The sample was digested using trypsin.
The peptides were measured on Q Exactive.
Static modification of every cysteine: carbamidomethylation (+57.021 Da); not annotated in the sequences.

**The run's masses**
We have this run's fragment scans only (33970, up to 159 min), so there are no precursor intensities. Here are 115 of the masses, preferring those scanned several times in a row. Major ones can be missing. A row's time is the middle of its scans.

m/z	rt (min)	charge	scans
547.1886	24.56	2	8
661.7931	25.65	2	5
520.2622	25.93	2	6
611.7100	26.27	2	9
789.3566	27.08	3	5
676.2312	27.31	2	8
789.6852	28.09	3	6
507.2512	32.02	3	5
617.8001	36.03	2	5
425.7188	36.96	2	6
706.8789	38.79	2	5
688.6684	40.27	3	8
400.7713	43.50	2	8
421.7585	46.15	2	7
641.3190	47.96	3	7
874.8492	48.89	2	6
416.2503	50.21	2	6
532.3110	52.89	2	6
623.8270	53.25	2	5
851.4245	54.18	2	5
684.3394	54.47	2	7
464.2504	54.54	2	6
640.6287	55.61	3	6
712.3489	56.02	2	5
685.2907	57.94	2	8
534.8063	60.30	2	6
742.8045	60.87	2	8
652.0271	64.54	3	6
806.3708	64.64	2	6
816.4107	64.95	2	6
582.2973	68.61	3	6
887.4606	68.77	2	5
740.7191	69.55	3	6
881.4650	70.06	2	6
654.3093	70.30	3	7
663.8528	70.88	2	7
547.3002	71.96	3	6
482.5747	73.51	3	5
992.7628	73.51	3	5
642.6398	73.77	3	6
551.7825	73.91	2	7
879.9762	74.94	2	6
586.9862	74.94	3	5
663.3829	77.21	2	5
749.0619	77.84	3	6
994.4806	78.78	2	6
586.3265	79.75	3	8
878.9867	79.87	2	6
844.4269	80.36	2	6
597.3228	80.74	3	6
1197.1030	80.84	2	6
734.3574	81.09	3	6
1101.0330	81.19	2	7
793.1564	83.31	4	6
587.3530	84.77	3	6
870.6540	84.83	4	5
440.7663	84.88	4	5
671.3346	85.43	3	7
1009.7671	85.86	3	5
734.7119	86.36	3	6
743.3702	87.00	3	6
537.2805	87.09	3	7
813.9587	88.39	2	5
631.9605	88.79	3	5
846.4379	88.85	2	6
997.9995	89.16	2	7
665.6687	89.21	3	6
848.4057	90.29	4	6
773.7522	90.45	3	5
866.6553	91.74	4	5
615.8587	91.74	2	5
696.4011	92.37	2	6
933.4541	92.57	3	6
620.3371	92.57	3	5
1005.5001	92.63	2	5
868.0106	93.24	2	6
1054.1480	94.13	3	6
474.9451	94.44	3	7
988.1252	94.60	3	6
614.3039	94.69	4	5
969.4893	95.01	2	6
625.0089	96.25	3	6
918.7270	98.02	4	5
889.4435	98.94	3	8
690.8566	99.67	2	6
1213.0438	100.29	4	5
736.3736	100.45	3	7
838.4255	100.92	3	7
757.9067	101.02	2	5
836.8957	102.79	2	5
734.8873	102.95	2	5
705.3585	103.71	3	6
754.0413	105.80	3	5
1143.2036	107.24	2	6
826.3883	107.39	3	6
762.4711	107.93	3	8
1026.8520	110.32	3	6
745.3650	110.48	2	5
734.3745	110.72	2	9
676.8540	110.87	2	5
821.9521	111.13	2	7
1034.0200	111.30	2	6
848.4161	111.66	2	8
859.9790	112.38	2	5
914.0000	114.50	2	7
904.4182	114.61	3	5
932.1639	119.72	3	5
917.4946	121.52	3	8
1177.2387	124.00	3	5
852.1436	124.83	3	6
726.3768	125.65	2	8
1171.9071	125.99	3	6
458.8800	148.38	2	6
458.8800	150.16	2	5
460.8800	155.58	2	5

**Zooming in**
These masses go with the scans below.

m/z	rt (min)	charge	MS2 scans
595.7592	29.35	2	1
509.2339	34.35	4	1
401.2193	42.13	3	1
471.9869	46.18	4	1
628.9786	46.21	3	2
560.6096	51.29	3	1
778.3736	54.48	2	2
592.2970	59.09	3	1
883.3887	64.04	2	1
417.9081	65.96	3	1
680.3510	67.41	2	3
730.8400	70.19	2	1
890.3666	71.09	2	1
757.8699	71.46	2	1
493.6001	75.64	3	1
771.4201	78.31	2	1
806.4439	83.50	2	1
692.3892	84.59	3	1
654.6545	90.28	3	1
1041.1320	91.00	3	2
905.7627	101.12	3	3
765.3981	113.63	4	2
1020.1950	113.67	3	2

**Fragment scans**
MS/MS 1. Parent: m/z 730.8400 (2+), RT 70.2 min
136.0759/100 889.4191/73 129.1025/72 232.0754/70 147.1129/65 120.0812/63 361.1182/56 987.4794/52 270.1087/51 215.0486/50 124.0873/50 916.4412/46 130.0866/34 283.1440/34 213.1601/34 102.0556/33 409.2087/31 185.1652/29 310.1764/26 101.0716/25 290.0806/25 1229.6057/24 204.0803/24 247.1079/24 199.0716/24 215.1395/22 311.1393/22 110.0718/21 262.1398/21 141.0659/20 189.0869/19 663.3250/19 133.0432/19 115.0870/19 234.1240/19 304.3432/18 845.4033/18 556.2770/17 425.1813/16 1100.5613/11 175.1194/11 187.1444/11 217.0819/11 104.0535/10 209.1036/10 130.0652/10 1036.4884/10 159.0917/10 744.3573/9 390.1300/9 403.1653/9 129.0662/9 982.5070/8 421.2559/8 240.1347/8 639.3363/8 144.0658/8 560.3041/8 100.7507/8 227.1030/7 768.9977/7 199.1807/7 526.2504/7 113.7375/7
What each peak is: 129.10 y1-H2O, 232.08 b2, 147.11 y1, 120.08 imm F, 361.12 b3, 987.48 y9, 916.44 y8, 130.09 y1-NH3, 102.06 imm E, 409.21 y3, 1229.61 y11, 204.08 a2, 262.14 y2, 133.04 imm C(cam), 845.40 y7, 556.28 y4, 1100.56 y10, 744.36 y6, 403.17 internal CEL
Assignment: ACELAATSTFFDK (confidence 0.99)

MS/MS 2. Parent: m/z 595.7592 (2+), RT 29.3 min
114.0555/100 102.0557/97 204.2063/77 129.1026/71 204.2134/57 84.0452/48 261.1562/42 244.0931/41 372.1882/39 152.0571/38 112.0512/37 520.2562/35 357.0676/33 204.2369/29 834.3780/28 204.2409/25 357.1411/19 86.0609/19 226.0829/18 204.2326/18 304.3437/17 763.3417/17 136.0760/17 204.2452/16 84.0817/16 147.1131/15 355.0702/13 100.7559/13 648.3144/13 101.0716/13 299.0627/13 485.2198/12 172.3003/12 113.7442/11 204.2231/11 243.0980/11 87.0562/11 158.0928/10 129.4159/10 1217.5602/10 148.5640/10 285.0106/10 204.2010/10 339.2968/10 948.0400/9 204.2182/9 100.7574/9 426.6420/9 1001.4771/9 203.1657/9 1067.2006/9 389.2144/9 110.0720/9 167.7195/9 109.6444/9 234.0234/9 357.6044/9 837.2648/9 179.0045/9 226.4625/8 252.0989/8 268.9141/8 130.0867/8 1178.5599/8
What each peak is: 114.06 b1, 102.06 imm E, 129.10 y1-H2O, 84.05 imm E-H2O, 261.16 y2, 372.19 y3-NH3, 520.26 y4, 834.38 y7, 357.14 b3, 86.06 a1, 763.34 y6, 84.08 imm K-NH3, 147.11 y1, 648.31 y5, 101.07 imm Q, 243.10 b2, 87.06 imm N, 389.21 y3, 130.09 y1-NH3
Assignment: (ac)-AENADQMQNK (confidence 0.99)

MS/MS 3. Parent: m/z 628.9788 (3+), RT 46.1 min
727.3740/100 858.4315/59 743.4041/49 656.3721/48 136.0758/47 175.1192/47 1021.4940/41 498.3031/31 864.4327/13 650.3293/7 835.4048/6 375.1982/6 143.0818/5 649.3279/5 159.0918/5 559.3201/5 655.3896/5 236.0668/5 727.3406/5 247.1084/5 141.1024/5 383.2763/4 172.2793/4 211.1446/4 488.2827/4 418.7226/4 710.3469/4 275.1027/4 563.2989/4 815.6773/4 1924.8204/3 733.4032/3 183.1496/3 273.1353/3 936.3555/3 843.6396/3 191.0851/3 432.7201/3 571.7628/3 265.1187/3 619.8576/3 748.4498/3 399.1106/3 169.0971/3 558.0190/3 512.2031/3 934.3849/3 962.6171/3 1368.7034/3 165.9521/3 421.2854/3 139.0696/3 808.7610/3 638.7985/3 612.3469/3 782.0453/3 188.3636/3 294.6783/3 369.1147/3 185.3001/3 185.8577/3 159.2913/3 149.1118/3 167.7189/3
What each peak is: 727.37 b6, 858.43 y8, 743.40 y7, 656.37 y6, 136.08 imm Y, 175.12 y1, 1021.49 y9, 498.30 b4, 864.43 b7, 375.20 y3, 559.32 y5, 141.10 internal PA-CO, 383.28 b3, 488.28 y4, 710.35 b6-NH3, 432.72 b7(2+), 571.76 b9(2+), 169.10 internal PA, 612.35 b5
Assignment: RLIDNDHYDSPAIAER (confidence 0.99)

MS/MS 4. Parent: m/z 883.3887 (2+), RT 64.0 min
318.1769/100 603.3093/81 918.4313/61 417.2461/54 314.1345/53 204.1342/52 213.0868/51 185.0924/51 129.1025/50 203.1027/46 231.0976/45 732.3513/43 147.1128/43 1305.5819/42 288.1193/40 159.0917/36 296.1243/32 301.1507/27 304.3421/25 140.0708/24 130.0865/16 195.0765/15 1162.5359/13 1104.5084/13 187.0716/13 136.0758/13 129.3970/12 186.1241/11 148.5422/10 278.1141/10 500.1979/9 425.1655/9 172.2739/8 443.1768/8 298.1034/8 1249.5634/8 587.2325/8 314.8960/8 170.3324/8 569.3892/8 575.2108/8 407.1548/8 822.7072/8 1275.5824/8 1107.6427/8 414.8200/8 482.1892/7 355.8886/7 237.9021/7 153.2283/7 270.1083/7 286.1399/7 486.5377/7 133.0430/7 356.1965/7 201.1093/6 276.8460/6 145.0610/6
What each peak is: 318.18 y3, 603.31 y6, 918.43 y8, 417.25 y4, 314.13 b3-H2O, 204.13 y2, 213.09 b2-H2O, 129.10 y1-H2O, 203.10 a2, 231.10 b2, 732.35 y7, 147.11 y1, 1305.58 y12, 288.12 internal TEG, 159.09 imm W, 301.15 y3-NH3, 130.09 y1-NH3, 1104.51 y9, 187.07 internal EG, 186.12 y2-H2O, 500.20 b5-H2O, 443.18 b4-H2O, 587.23 b6-H2O, 270.11 internal TEG-H2O, 286.14 internal GEV, 145.06 internal GS
Assignment: ETTEGSGWWEGEVNGK (confidence 0.99)

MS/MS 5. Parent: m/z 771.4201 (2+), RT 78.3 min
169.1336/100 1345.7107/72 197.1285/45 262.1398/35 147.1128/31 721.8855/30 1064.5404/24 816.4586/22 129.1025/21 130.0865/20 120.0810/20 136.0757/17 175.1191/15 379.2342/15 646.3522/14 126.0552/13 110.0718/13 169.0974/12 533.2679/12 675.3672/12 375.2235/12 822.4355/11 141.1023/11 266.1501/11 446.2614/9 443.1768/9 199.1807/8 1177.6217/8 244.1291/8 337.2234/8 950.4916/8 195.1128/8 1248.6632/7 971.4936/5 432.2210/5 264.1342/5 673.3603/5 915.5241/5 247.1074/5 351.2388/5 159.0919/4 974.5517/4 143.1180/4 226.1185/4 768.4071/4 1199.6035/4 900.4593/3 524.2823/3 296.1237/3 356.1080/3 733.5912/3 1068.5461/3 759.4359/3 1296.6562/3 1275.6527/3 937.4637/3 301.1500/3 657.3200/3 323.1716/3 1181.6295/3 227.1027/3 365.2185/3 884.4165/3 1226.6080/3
What each peak is: 169.13 a2, 1345.71 y12, 197.13 b2, 262.14 y2, 147.11 y1, 721.89 y13(2+), 1064.54 y9, 129.10 y1-H2O, 130.09 y1-NH3, 120.08 imm F, 379.23 internal PPAI, 169.10 internal PA, 675.37 y6, 375.22 y3, 822.44 y7, 141.10 internal PA-CO, 266.15 internal PPA, 446.26 y4, 1177.62 y10, 244.13 y2-H2O, 337.22 a4, 950.49 y8, 195.11 internal PP, 1248.66 y11, 673.36 y12(2+), 524.28 internal PAINQ, 301.15 internal TQA, 365.22 b4
Assignment: VPPAINQFTQALDK (confidence 0.99)

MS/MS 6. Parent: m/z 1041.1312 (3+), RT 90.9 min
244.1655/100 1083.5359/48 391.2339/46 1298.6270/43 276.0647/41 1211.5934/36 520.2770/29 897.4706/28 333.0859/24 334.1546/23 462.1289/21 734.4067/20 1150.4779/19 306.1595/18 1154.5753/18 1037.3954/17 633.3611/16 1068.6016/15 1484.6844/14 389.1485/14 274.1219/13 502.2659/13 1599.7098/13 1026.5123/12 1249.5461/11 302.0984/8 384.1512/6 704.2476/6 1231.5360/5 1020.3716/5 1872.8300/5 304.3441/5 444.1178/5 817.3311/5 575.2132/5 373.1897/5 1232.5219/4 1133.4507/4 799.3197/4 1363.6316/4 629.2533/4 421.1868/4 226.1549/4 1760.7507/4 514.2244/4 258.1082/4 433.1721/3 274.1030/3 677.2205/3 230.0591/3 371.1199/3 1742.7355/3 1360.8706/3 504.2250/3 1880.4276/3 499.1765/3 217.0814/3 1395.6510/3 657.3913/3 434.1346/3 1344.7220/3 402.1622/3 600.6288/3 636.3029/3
What each peak is: 244.17 y2, 1083.54 y9, 391.23 y3, 1298.63 y12, 276.06 internal CD, 1211.59 y11, 520.28 y4, 897.47 y7, 333.09 internal CDG, 334.15 b2, 462.13 internal CDGE, 734.41 y6, 1150.48 b10, 306.16 a2, 1154.58 y10, 1037.40 b9, 633.36 y5, 1484.68 y14, 389.15 internal LCD, 274.12 internal LC, 502.27 y4-H2O, 1599.71 y15, 1026.51 y8, 1249.55 b11, 302.10 internal DGE, 1231.54 b11-H2O, 1020.37 b9-NH3, 1872.83 y17, 373.19 internal VLC, 1232.52 b11-NH3, 1133.45 b10-NH3, 421.19 b3, 226.15 y2-H2O, 258.11 internal AGE, 274.10 internal GES, 1742.74 y16-NH3, 504.23 b4-H2O, 217.08 internal TD
Assignment: FWSTDDGNNIVLCDGESGAGEYTIEFPK (confidence 0.99)

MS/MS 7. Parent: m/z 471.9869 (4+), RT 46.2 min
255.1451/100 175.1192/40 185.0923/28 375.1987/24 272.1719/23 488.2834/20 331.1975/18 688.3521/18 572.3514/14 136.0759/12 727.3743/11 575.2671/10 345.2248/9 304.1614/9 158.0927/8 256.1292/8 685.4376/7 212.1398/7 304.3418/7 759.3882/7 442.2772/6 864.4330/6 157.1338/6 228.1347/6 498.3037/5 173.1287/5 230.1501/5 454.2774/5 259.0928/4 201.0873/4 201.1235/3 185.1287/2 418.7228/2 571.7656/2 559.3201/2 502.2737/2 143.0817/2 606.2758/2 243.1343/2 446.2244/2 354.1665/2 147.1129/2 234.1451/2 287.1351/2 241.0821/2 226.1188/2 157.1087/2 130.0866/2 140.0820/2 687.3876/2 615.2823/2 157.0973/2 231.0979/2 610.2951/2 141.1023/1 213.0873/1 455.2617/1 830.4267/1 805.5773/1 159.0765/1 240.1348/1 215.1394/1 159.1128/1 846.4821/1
Same neutral mass as scan 3, in a different charge state and at about the same time. The peaks in common include that scan's b4, b6, b7, b9(2+), y1, y3, y4 and y5.
What each peak is: 175.12 y1, 375.20 y3, 488.28 y4, 136.08 imm Y, 727.37 b6, 304.16 y2, 158.09 y1-NH3, 256.13 internal SPA, 864.43 b7, 498.30 b4, 571.77 b9(2+), 559.32 y5, 606.28 b10-H2O(2+), 287.14 y2-NH3, 157.11 y1-H2O, 615.28 b10(2+)
Assignment: RLIDNDHYDSPAIAER (confidence 0.99)

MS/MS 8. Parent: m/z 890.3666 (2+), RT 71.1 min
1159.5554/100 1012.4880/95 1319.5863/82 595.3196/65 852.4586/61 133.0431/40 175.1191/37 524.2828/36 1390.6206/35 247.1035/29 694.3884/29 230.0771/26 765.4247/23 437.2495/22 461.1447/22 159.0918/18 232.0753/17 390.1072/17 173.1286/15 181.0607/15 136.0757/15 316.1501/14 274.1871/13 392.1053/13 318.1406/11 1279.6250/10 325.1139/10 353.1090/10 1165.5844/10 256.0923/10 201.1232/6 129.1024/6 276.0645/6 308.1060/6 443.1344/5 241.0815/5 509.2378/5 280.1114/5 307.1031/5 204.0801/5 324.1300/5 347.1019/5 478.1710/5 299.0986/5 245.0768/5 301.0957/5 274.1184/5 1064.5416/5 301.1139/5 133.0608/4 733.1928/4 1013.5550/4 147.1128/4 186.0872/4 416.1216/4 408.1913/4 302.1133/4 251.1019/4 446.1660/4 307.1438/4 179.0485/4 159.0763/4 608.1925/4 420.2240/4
What each peak is: 1159.56 y10, 1012.49 y9, 1319.59 y11, 595.32 y5, 852.46 y8, 133.04 imm C(cam), 175.12 y1, 524.28 y4, 1390.62 y12, 694.39 y6, 230.08 b3, 765.42 y7, 437.25 y3, 461.14 b5, 232.08 internal CA, 390.11 b4, 136.08 imm Y, 274.19 y2, 392.11 internal CAC, 276.06 internal DC, 308.11 internal CF, 443.13 b5-H2O, 280.11 internal CF-CO, 204.08 internal CA-CO, 347.10 internal DCA, 251.10 internal SY, 159.08 internal SA, 420.22 y3-NH3
Assignment: GGDCACFCSAVASYVR (confidence 0.99)

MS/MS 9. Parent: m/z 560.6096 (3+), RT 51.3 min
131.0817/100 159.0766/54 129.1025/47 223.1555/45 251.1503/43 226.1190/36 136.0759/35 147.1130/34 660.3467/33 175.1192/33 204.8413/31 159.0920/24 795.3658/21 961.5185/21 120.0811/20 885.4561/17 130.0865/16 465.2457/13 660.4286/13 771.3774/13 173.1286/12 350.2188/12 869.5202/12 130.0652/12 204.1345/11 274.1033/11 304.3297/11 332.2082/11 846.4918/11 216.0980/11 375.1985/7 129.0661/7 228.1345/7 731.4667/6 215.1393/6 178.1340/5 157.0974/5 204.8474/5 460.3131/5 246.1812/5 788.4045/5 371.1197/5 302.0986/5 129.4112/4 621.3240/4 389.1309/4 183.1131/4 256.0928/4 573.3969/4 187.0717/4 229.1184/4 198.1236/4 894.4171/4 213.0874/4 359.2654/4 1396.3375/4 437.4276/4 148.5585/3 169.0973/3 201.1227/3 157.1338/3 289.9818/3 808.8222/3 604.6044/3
What each peak is: 223.16 a2, 251.15 b2, 660.35 y5, 175.12 y1, 159.09 imm W, 795.37 b7, 885.46 y7, 465.25 b4, 771.38 y6-NH3, 350.22 b3, 332.21 b3-H2O, 375.20 y3, 788.40 y6
Assignment: HIVDSQDPQVWAER (confidence 0.99)

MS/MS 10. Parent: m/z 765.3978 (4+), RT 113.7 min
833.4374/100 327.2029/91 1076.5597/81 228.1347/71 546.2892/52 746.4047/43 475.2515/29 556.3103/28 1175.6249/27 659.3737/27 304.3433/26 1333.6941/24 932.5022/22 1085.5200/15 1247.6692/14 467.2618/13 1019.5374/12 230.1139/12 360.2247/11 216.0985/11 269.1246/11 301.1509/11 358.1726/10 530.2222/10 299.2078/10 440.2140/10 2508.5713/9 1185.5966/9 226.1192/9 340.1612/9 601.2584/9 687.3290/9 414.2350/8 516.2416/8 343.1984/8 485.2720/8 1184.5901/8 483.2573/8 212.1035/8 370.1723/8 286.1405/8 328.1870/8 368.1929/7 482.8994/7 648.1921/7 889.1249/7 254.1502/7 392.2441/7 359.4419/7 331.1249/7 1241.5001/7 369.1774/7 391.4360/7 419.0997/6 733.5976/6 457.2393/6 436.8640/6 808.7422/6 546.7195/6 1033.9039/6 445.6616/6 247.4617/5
What each peak is: 833.44 y8, 327.20 b3, 1076.56 y11, 228.13 b2, 546.29 y5, 746.40 y7, 475.25 y4, 556.31 b6, 1175.62 y12, 659.37 y6, 1333.69 y14, 932.50 y9, 1085.52 b11, 467.26 b5-H2O, 1019.54 y10, 230.11 internal SAA, 360.22 y3, 216.10 internal SQ, 301.15 internal ASAA, 358.17 internal SAAQ, 299.21 a3, 1185.60 b12 13C, 414.24 b4, 343.20 y3-NH3, 485.27 b5, 1184.59 b12, 212.10 internal SAA-H2O, 328.19 internal DVL, 331.12 internal SQD, 457.24 y4-H2O
Assignment: NLVSAAQASQDVLASAAQSAVGSVSSLADNVK (confidence 0.99)

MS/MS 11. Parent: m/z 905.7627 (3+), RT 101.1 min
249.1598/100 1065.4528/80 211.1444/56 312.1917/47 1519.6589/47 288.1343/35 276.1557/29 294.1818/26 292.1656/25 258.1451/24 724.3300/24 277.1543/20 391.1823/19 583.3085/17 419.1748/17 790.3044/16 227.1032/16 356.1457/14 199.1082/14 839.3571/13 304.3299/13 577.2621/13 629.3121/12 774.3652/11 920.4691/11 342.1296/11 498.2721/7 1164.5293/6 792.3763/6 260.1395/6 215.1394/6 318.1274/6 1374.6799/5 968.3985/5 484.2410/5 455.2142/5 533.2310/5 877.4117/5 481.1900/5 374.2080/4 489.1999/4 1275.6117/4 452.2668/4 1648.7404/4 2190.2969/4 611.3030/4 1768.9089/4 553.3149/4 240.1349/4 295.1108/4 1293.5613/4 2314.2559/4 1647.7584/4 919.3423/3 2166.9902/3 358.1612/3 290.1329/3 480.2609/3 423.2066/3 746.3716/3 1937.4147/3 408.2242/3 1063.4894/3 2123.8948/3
What each peak is: nothing assigned
Assignment: no reliable match

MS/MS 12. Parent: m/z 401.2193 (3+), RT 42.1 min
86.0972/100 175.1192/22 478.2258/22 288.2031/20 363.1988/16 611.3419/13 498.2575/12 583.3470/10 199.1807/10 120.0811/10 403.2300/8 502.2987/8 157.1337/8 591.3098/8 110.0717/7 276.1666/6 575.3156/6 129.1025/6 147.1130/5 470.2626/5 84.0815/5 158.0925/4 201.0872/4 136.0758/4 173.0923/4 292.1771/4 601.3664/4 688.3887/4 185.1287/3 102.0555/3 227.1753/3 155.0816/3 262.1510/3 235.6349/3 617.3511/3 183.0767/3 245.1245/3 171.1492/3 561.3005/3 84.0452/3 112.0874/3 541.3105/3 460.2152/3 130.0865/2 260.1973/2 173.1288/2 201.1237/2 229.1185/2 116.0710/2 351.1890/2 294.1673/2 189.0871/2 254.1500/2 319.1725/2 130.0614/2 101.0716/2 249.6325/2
What each peak is: 86.10 imm L/I, 175.12 y1, 478.23 y4, 363.20 y3, 611.34 b5, 498.26 b4, 583.35 a5, 199.18 internal LI-CO, 120.08 imm F, 591.31 y5, 110.07 imm H, 470.26 a4, 158.09 y1-NH3, 227.18 internal LI, 262.15 y2, 245.12 y2-NH3, 112.09 imm R-NH3, 460.22 y4-H2O, 201.12 internal ID-CO, 229.12 internal ID, 351.19 b3, 294.17 b2, 189.09 internal TS, 249.63 b4(2+)
Assignment: HRGFLIDTSR (confidence 0.99)

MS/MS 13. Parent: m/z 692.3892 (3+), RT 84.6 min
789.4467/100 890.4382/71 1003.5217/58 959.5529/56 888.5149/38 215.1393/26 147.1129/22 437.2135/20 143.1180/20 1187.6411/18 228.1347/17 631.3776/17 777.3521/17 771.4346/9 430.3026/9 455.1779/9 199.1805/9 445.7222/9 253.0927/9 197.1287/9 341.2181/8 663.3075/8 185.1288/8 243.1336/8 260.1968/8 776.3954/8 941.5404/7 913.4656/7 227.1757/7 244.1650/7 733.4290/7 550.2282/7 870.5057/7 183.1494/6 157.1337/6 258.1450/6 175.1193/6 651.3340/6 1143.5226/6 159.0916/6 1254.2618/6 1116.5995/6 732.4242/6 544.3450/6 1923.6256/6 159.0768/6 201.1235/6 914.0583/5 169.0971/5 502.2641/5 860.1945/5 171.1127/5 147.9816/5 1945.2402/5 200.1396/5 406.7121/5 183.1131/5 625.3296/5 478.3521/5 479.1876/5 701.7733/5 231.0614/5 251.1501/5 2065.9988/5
What each peak is: 789.45 y8, 890.44 b8, 1003.52 b9, 959.55 y10, 888.51 y9, 215.14 internal EL-CO, 147.11 y1, 437.21 b4, 143.12 internal AV-CO, 1187.64 b11, 228.13 internal LN, 631.38 y6, 430.30 y4, 199.18 internal LL-CO, 445.72 b8(2+), 253.09 internal HD, 341.22 internal LNL, 663.31 b6, 185.13 b2, 243.13 internal EL, 260.20 y2, 776.40 b7, 941.54 y10-H2O, 227.18 internal LL, 870.51 y9-H2O, 157.13 a2, 258.15 internal VGT, 1116.60 b10, 732.42 y7, 544.35 y5, 159.08 internal GT, 502.26 b9(2+), 171.11 internal AV, 200.14 internal LN-CO, 479.19 internal HDPE
Assignment: IAHDPELNLLAVGTSNGLLK (confidence 0.99)

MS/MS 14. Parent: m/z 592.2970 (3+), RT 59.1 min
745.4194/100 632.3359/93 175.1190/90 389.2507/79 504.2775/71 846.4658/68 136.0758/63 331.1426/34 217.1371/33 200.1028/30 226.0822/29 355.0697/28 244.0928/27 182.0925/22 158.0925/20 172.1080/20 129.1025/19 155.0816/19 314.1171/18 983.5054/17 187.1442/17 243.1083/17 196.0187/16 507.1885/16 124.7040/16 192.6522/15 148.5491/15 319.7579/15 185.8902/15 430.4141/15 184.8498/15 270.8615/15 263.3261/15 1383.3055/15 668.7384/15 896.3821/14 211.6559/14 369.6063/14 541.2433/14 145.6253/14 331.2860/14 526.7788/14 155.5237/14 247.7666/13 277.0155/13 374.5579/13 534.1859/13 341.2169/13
What each peak is: 745.42 y6, 632.34 y5, 175.12 y1, 389.25 y3, 504.28 y4, 846.47 y7, 331.14 b3, 200.10 b2, 244.09 internal DQ, 182.09 b2-H2O, 158.09 y1-NH3, 172.11 a2, 314.12 b3-NH3, 243.11 internal QN, 541.24 b5-H2O
Assignment: QAMIDQNQTLQDTIR (confidence 0.99)

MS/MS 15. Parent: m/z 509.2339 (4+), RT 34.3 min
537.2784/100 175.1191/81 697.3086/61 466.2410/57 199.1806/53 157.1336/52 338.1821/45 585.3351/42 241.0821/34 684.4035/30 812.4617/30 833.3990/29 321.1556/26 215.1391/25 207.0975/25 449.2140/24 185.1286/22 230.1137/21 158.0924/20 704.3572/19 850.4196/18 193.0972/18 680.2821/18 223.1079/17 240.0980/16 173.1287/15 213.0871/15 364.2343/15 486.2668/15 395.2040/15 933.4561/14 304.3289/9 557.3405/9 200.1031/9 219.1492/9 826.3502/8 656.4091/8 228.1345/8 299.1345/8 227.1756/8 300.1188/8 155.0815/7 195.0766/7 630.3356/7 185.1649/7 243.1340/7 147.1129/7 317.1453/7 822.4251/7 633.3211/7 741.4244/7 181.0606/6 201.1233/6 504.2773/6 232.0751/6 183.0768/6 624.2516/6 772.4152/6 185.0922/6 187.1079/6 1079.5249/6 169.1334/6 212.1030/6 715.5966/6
What each peak is: 537.28 y4, 175.12 y1, 697.31 y5, 466.24 y3, 199.18 a2, 338.18 y2, 321.16 y2-NH3, 449.21 y3-NH3, 230.11 internal TQ, 158.09 y1-NH3, 850.42 b7, 680.28 y5-NH3, 364.23 b3, 933.46 b8-H2O, 200.10 internal AQ, 826.35 y6, 227.18 b2, 630.34 b5, 822.43 a7, 232.08 internal CA, 1079.52 b9, 212.10 internal TQ-H2O
Assignment: IIHEHGYTQEECAQYR (confidence 0.99)

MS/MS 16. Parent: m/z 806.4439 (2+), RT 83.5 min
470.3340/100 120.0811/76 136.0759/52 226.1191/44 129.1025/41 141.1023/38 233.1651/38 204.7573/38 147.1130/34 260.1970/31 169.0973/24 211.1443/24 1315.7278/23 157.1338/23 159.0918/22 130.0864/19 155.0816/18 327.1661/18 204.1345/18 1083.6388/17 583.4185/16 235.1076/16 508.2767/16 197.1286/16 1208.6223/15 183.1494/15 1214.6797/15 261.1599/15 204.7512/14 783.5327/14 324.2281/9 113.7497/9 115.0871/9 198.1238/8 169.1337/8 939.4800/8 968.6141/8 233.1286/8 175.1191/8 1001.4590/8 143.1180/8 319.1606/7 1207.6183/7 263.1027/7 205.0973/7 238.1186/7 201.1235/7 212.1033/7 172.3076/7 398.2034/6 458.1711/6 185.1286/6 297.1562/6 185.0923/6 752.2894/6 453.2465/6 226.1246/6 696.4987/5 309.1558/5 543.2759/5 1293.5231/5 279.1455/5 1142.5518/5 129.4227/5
What each peak is: 470.33 y4, 129.10 y1-H2O, 141.10 a2, 147.11 y1, 260.20 y2, 169.10 b2, 1315.73 y12, 130.09 y1-NH3, 327.17 internal PQT, 1083.64 y10, 583.42 y5, 1214.68 y11, 783.53 y7, 324.23 internal ILP, 968.61 y9, 398.20 b4, 297.16 b3, 696.50 y6, 309.16 internal PQT-H2O, 279.15 b3-H2O, 1142.55 b11
Assignment: APQTMDGQSILPLLK (confidence 0.99)

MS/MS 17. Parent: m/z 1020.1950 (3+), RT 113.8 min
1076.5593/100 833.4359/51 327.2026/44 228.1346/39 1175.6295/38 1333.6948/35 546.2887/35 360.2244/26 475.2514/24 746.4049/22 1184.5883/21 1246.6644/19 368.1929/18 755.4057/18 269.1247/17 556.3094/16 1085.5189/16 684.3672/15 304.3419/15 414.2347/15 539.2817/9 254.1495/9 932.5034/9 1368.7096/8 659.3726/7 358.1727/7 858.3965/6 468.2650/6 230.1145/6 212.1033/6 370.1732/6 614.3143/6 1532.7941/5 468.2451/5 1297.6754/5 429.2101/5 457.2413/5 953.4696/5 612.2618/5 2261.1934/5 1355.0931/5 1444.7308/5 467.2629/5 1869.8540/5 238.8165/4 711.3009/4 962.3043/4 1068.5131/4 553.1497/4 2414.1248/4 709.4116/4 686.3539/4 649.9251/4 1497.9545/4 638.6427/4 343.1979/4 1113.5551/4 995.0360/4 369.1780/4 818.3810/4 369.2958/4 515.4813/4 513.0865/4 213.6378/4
Same neutral mass as scan 10, at another charge and at about the same time. The peaks in common include scan 10's y5, y6, y7, y8, y9, y11, y12 and y14.
What each peak is: 1076.56 y11, 833.44 y8, 327.20 b3, 228.13 b2, 1175.63 y12, 1333.69 y14, 546.29 y5, 360.22 y3, 475.25 y4, 746.40 y7, 1184.59 b12, 1246.66 y13, 755.41 b8, 556.31 b6, 1085.52 b11, 684.37 b7, 414.23 b4, 539.28 b6-NH3, 932.50 y9, 1368.71 b14, 659.37 y6, 358.17 internal SAAQ, 230.11 internal SAA, 212.10 internal SAA-H2O, 1532.79 y16, 468.25 b5-NH3, 1297.68 b13, 457.24 y4-H2O, 953.47 b10-NH3, 1444.73 y15-NH3, 467.26 b5-H2O, 343.20 y3-NH3
Assignment: NLVSAAQASQDVLASAAQSAVGSVSSLADNVK (confidence 0.99)

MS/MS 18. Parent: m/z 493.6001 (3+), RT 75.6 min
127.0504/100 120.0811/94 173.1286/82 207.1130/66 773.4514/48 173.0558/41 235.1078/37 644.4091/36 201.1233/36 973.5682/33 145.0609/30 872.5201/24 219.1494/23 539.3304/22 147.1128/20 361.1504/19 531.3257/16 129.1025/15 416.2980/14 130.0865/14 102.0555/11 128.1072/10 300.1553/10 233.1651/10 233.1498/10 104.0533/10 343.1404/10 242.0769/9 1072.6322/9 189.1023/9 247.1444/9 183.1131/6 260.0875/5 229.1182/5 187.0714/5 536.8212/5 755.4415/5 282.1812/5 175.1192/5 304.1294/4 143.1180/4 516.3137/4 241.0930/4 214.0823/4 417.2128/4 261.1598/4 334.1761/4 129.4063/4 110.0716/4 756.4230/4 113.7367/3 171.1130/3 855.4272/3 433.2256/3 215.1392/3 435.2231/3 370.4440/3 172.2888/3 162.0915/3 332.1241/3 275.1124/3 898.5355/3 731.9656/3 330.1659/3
What each peak is: 120.08 imm F, 173.13 internal VT-CO, 207.11 internal SF-CO, 773.45 y6, 173.06 b2, 235.11 internal SF, 644.41 y5, 201.12 internal VT, 973.57 y8, 145.06 a2, 872.52 y7, 219.15 internal FV-CO, 147.11 y1, 531.33 y4, 129.10 y1-H2O, 416.30 y3, 130.09 y1-NH3, 102.06 imm E, 242.08 b3-H2O, 1072.63 y9, 247.14 internal FV, 183.11 internal VT-H2O, 260.09 b3, 229.12 internal VE, 536.82 y9(2+), 755.44 y6-H2O, 334.18 internal SFV, 756.42 y6-NH3, 435.22 internal SFVT, 330.17 internal TVE
Assignment: GDSFVTVELDRLK (confidence 0.99)

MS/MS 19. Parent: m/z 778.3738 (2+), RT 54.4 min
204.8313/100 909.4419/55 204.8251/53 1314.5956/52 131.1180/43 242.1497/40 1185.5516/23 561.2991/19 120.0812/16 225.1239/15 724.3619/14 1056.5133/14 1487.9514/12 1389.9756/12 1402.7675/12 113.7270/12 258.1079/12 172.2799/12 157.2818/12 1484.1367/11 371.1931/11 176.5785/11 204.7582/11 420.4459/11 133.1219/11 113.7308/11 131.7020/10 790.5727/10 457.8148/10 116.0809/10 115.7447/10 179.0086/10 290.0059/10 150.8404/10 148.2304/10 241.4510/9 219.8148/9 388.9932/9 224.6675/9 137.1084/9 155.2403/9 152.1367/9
What each peak is: 909.44 y8, 1314.60 y11, 242.15 b2, 1185.55 y10, 561.30 y5, 120.08 imm F, 225.12 b2-NH3, 724.36 y6, 1056.51 y9, 371.19 b3
Assignment: IQEEFGQYGTVER (confidence 0.99)

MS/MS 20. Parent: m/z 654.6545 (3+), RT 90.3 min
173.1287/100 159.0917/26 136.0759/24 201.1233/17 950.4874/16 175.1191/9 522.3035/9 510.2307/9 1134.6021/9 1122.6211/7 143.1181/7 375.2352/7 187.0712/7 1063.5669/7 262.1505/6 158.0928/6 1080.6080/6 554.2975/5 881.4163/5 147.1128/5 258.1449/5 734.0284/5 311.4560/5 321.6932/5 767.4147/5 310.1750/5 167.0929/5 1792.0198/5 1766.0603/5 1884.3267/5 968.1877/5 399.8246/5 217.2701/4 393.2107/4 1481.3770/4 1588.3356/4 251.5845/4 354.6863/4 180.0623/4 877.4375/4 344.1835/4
What each peak is: 173.13 a2, 159.09 imm W, 201.12 b2, 950.49 y7, 175.12 y1, 522.30 y4, 1134.60 y9, 375.24 y3, 1063.57 y8, 262.15 y2, 158.09 y1-NH3, 881.42 y14(2+), 258.14 b3
Assignment: TVGCWSHALQNWFISR (confidence 0.99)

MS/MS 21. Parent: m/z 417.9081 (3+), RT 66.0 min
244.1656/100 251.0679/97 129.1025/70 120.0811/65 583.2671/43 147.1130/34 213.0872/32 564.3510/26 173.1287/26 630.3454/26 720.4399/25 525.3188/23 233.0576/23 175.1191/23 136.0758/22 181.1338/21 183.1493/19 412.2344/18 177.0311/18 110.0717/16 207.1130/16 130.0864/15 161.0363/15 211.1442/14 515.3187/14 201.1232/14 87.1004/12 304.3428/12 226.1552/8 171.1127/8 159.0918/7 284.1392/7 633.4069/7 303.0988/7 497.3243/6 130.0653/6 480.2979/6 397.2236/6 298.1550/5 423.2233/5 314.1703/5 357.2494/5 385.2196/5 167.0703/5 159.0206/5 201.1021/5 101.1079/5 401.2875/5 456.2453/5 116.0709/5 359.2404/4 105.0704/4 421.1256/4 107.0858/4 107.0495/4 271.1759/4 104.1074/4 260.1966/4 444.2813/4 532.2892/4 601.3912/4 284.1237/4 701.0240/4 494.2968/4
What each peak is: 244.17 y2, 129.10 y1-H2O, 147.11 y1, 630.35 y6, 525.32 b4, 412.23 b3, 130.09 y1-NH3, 515.32 y5, 226.16 y2-H2O, 159.09 imm W, 497.32 a4, 397.22 internal WPL, 298.16 b2-NH3, 423.22 internal PLPD, 357.25 y3, 101.11 a1, 444.28 y4, 284.12 internal PDA
Assignment: KWPLPDASLPK (confidence 0.99)

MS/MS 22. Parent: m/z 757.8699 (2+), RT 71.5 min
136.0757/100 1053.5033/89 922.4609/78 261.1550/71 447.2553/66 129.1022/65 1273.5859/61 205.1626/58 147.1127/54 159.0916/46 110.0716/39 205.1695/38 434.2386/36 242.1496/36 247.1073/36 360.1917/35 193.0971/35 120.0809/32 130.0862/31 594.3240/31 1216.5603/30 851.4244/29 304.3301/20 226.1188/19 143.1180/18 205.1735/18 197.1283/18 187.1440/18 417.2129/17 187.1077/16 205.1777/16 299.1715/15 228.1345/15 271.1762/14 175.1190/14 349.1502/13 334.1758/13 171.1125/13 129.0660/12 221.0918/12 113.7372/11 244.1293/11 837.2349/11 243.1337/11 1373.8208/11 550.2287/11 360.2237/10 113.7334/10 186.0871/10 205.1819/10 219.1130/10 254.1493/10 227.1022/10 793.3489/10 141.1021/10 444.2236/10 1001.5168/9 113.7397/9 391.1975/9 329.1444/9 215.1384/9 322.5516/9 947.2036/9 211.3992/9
What each peak is: 136.08 imm Y, 1053.50 y9, 922.46 y8, 261.16 y2, 447.26 y4, 129.10 y1-H2O, 1273.59 y11, 147.11 y1, 242.15 b3, 193.10 internal GY-CO, 120.08 imm F, 130.09 y1-NH3, 594.32 y5, 1216.56 y10, 851.42 y7, 143.12 internal GL-CO, 417.21 y7-H2O(2+), 187.11 internal SV, 299.17 b4, 228.13 internal GLG, 271.18 a4, 334.18 internal LGY, 171.11 internal GL, 129.07 b2, 221.09 internal GY, 244.13 y2-NH3, 360.22 y3, 793.35 b8, 444.22 b5-H2O, 391.20 internal GLGY, 329.14 internal AEQ
Assignment: AGLGYMAEQFSVNK (confidence 0.99)

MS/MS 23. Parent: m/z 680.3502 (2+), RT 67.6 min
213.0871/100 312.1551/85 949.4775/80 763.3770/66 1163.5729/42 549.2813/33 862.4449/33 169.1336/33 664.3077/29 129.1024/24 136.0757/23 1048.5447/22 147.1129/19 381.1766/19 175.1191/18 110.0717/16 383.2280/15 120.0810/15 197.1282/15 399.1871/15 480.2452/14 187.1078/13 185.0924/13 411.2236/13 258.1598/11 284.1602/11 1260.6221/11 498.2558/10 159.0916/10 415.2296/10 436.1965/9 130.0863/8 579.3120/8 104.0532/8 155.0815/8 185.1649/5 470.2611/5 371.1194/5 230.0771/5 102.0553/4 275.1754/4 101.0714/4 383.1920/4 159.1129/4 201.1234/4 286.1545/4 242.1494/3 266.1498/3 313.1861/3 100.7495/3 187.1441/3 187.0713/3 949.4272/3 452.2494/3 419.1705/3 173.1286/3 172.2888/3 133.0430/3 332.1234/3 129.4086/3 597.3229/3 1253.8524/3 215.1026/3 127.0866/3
What each peak is: 213.09 internal PD, 312.16 b3, 949.48 y8, 763.38 y6, 1163.57 y10, 549.28 y4, 862.44 y7, 169.13 a2, 664.31 y5, 1048.54 y9, 175.12 y1, 383.23 a4, 197.13 b2, 399.19 internal PDVS, 480.25 b5-H2O, 187.11 internal VS, 185.09 internal PD-CO, 411.22 b4, 284.16 a3, 1260.62 y11, 498.26 b5, 436.20 y3, 579.31 b6-H2O, 470.26 a5, 159.11 internal VS-CO, 419.17 y3-NH3, 133.04 imm C(cam), 597.32 b6, 215.10 internal DV
Assignment: VPDVSVVDLTCR (confidence 0.99)

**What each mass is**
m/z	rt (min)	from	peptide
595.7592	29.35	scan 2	(ac)-AENADQMQNK
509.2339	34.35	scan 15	IIHEHGYTQEECAQYR
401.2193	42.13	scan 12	HRGFLIDTSR
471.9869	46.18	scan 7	RLIDNDHYDSPAIAER
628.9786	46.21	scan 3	RLIDNDHYDSPAIAER
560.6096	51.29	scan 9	HIVDSQDPQVWAER
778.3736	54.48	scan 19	IQEEFGQYGTVER
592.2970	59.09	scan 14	QAMIDQNQTLQDTIR
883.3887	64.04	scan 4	ETTEGSGWWEGEVNGK
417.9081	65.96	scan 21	KWPLPDASLPK
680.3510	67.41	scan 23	VPDVSVVDLTCR
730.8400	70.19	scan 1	ACELAATSTFFDK
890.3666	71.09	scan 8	GGDCACFCSAVASYVR
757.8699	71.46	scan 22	AGLGYMAEQFSVNK
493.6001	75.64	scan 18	GDSFVTVELDRLK
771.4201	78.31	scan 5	VPPAINQFTQALDK
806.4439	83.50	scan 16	APQTMDGQSILPLLK
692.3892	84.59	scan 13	IAHDPELNLLAVGTSNGLLK
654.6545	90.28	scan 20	TVGCWSHALQNWFISR
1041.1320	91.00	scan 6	FWSTDDGNNIVLCDGESGAGEYTIEFPK
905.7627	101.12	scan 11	unassigned
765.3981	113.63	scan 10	NLVSAAQASQDVLASAAQSAVGSVSSLADNVK
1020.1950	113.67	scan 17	NLVSAAQASQDVLASAAQSAVGSVSSLADNVK